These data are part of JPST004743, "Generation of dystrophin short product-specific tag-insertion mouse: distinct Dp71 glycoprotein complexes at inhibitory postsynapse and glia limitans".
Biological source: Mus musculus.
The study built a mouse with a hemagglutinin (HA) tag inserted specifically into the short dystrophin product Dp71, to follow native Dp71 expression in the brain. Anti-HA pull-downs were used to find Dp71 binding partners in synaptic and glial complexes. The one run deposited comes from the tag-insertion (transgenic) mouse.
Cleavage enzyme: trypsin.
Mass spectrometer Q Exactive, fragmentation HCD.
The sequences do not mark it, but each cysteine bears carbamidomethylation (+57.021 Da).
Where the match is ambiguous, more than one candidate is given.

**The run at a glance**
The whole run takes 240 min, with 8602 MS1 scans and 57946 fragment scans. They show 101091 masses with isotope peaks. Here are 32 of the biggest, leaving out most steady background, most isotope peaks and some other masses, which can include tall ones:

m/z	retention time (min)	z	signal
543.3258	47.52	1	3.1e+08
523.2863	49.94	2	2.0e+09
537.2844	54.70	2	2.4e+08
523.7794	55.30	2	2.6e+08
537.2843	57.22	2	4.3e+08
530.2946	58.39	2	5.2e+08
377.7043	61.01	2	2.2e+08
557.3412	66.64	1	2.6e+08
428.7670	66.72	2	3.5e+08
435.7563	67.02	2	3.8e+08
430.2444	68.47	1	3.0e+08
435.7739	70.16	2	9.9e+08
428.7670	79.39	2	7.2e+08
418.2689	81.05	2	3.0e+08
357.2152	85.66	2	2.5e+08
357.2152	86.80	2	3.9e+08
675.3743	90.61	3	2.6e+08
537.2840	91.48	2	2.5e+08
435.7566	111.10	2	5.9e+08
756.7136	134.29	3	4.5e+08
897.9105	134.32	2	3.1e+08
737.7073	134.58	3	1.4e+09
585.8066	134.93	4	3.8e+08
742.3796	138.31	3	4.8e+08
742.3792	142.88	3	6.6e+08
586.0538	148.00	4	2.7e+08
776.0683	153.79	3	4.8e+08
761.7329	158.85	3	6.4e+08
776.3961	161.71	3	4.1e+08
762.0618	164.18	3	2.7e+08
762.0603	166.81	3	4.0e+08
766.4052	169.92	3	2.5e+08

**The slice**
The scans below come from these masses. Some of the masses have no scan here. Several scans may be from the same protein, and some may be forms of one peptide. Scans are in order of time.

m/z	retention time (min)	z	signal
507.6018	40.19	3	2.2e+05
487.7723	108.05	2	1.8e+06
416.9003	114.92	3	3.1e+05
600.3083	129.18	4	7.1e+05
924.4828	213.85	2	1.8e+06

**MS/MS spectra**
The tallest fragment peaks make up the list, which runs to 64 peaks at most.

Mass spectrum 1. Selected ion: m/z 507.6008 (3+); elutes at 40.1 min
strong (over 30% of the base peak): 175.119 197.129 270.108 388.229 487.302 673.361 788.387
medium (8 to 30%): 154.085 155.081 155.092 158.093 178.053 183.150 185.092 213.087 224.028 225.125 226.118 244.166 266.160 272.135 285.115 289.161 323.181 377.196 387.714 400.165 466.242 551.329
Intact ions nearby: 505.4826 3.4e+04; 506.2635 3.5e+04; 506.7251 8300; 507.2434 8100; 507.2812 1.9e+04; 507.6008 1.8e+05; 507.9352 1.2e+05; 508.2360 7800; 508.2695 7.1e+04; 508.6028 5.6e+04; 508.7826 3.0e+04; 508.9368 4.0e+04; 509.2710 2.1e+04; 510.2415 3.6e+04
Likeliest peptide: HKEAIGPDGEVVNR (very strong, 99%)
Source protein: Caskin-1 (Caskin1, Q6P9K8)
Fragment assignments: 175.119 [y1], 289.161 [y2], 388.229 [y3], 487.302 [y4], 673.361 [y6], 788.387 [y7], 266.160 [b2], 466.242 [b4], 158.093 [y1-NH3], 272.135 [y2-NH3], 377.196 [b3-H2O], 155.081 [internal-GP], 185.092 [internal-PD-CO], 213.087 [internal-PD], 270.108 [internal-GPD]

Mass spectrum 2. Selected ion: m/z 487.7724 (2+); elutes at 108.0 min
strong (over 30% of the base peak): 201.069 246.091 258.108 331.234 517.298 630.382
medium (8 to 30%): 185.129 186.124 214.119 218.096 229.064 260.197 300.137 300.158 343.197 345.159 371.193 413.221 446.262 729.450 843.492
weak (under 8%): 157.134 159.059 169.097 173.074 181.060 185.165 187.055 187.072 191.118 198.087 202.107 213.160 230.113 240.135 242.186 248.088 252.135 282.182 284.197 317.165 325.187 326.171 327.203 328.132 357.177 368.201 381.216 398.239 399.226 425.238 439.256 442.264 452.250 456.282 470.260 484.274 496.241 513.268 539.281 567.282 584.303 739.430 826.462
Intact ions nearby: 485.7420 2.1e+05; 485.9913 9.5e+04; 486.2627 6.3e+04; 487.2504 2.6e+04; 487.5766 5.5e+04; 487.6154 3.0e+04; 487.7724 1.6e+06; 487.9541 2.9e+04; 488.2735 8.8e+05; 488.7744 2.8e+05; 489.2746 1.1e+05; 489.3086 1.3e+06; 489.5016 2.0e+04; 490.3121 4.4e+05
Likeliest peptide: MNVLADALK (very strong, 99%)
Source protein: Small ribosomal subunit protein uS8 (Rps15a, P62245)
Fragment assignments: 260.197 [y2], 331.234 [y3], 446.262 [y4], 517.298 [y5], 630.382 [y6], 729.450 [y7], 843.492 [y8], 246.091 [b2], 345.159 [b3], 242.186 [y2-H2O], 826.462 [y8-NH3], 229.064 [b2-NH3], 328.132 [b3-NH3], 218.096 [a2], 317.165 [a3], 157.134 [internal-LA-CO], 185.129 [internal-LA], 185.165 [internal-VL-CO], 186.124 [internal-NV-CO], 187.072 [internal-AD], 213.160 [internal-VL], 214.119 [internal-NV], 258.108 [internal-ADA], 284.197 [internal-VLA], 327.203 [internal-NVL], 371.193 [internal-LADA], 398.239 [internal-NVLA], 399.226 [internal-VLAD]

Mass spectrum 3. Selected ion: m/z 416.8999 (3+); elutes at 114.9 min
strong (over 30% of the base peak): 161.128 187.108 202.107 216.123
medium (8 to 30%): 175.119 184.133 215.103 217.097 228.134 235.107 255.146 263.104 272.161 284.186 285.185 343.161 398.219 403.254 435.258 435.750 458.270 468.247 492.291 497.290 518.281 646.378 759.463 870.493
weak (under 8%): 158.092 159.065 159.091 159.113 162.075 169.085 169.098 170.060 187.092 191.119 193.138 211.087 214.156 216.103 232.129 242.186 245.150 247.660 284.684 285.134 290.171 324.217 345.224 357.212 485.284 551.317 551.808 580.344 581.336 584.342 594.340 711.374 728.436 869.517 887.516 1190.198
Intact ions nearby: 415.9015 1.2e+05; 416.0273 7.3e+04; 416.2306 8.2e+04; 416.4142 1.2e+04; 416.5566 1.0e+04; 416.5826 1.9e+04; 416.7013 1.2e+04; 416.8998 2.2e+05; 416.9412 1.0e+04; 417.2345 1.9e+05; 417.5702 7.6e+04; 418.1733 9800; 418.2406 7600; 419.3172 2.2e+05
Likeliest peptide: FDVQLKDLE(+14.02)K (weak, 45%); FDVQLKDLEK(+14.02) (weak, 45%)
Localization is not certain.
Source protein: Small ribosomal subunit protein uS8 (Rps15a, P62245)
Fragment assignments for the leading candidate: 290.171 [y2], 403.254 [y3], 518.281 [y4], 646.378 [y5], 759.463 [y6], 887.516 [y7], 551.317 [y9++], 263.104 [b2], 272.161 [y2-H2O], 869.517 [y7-H2O], 870.493 [y7-NH3], 435.258 [y7-H2O++], 435.750 [y7-NH3++], 485.284 [y8-NH3++], 235.107 [a2], 343.161 [internal-DVQ], 357.212 [internal-LKD]

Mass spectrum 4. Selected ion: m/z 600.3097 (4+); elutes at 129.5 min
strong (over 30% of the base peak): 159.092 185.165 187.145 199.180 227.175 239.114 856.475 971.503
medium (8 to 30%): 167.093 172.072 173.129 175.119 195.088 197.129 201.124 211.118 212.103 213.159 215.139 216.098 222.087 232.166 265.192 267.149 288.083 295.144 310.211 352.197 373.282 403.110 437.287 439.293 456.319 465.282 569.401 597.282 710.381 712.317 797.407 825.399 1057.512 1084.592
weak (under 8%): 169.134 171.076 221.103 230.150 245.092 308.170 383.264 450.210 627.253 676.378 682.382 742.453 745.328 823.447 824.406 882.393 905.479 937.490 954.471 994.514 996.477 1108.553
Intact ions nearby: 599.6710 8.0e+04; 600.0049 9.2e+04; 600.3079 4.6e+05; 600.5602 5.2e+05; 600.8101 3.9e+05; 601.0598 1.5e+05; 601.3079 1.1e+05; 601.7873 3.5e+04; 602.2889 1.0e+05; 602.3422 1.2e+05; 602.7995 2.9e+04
Likeliest peptide: not identified

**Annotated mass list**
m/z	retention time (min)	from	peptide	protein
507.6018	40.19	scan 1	HKEAIGPDGEVVNR	Caskin1
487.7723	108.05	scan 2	MNVLADALK	Rps15a
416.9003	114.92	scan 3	FDVQLKDLE(+14.02)K (site uncertain)	Rps15a
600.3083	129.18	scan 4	unassigned	-
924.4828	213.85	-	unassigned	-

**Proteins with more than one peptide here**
- Scans 2 and 3: 2 peptides of Small ribosomal subunit protein uS8 (Rps15a, P62245). These scans cover residues 4-12 and 79-88 of its 130 residues.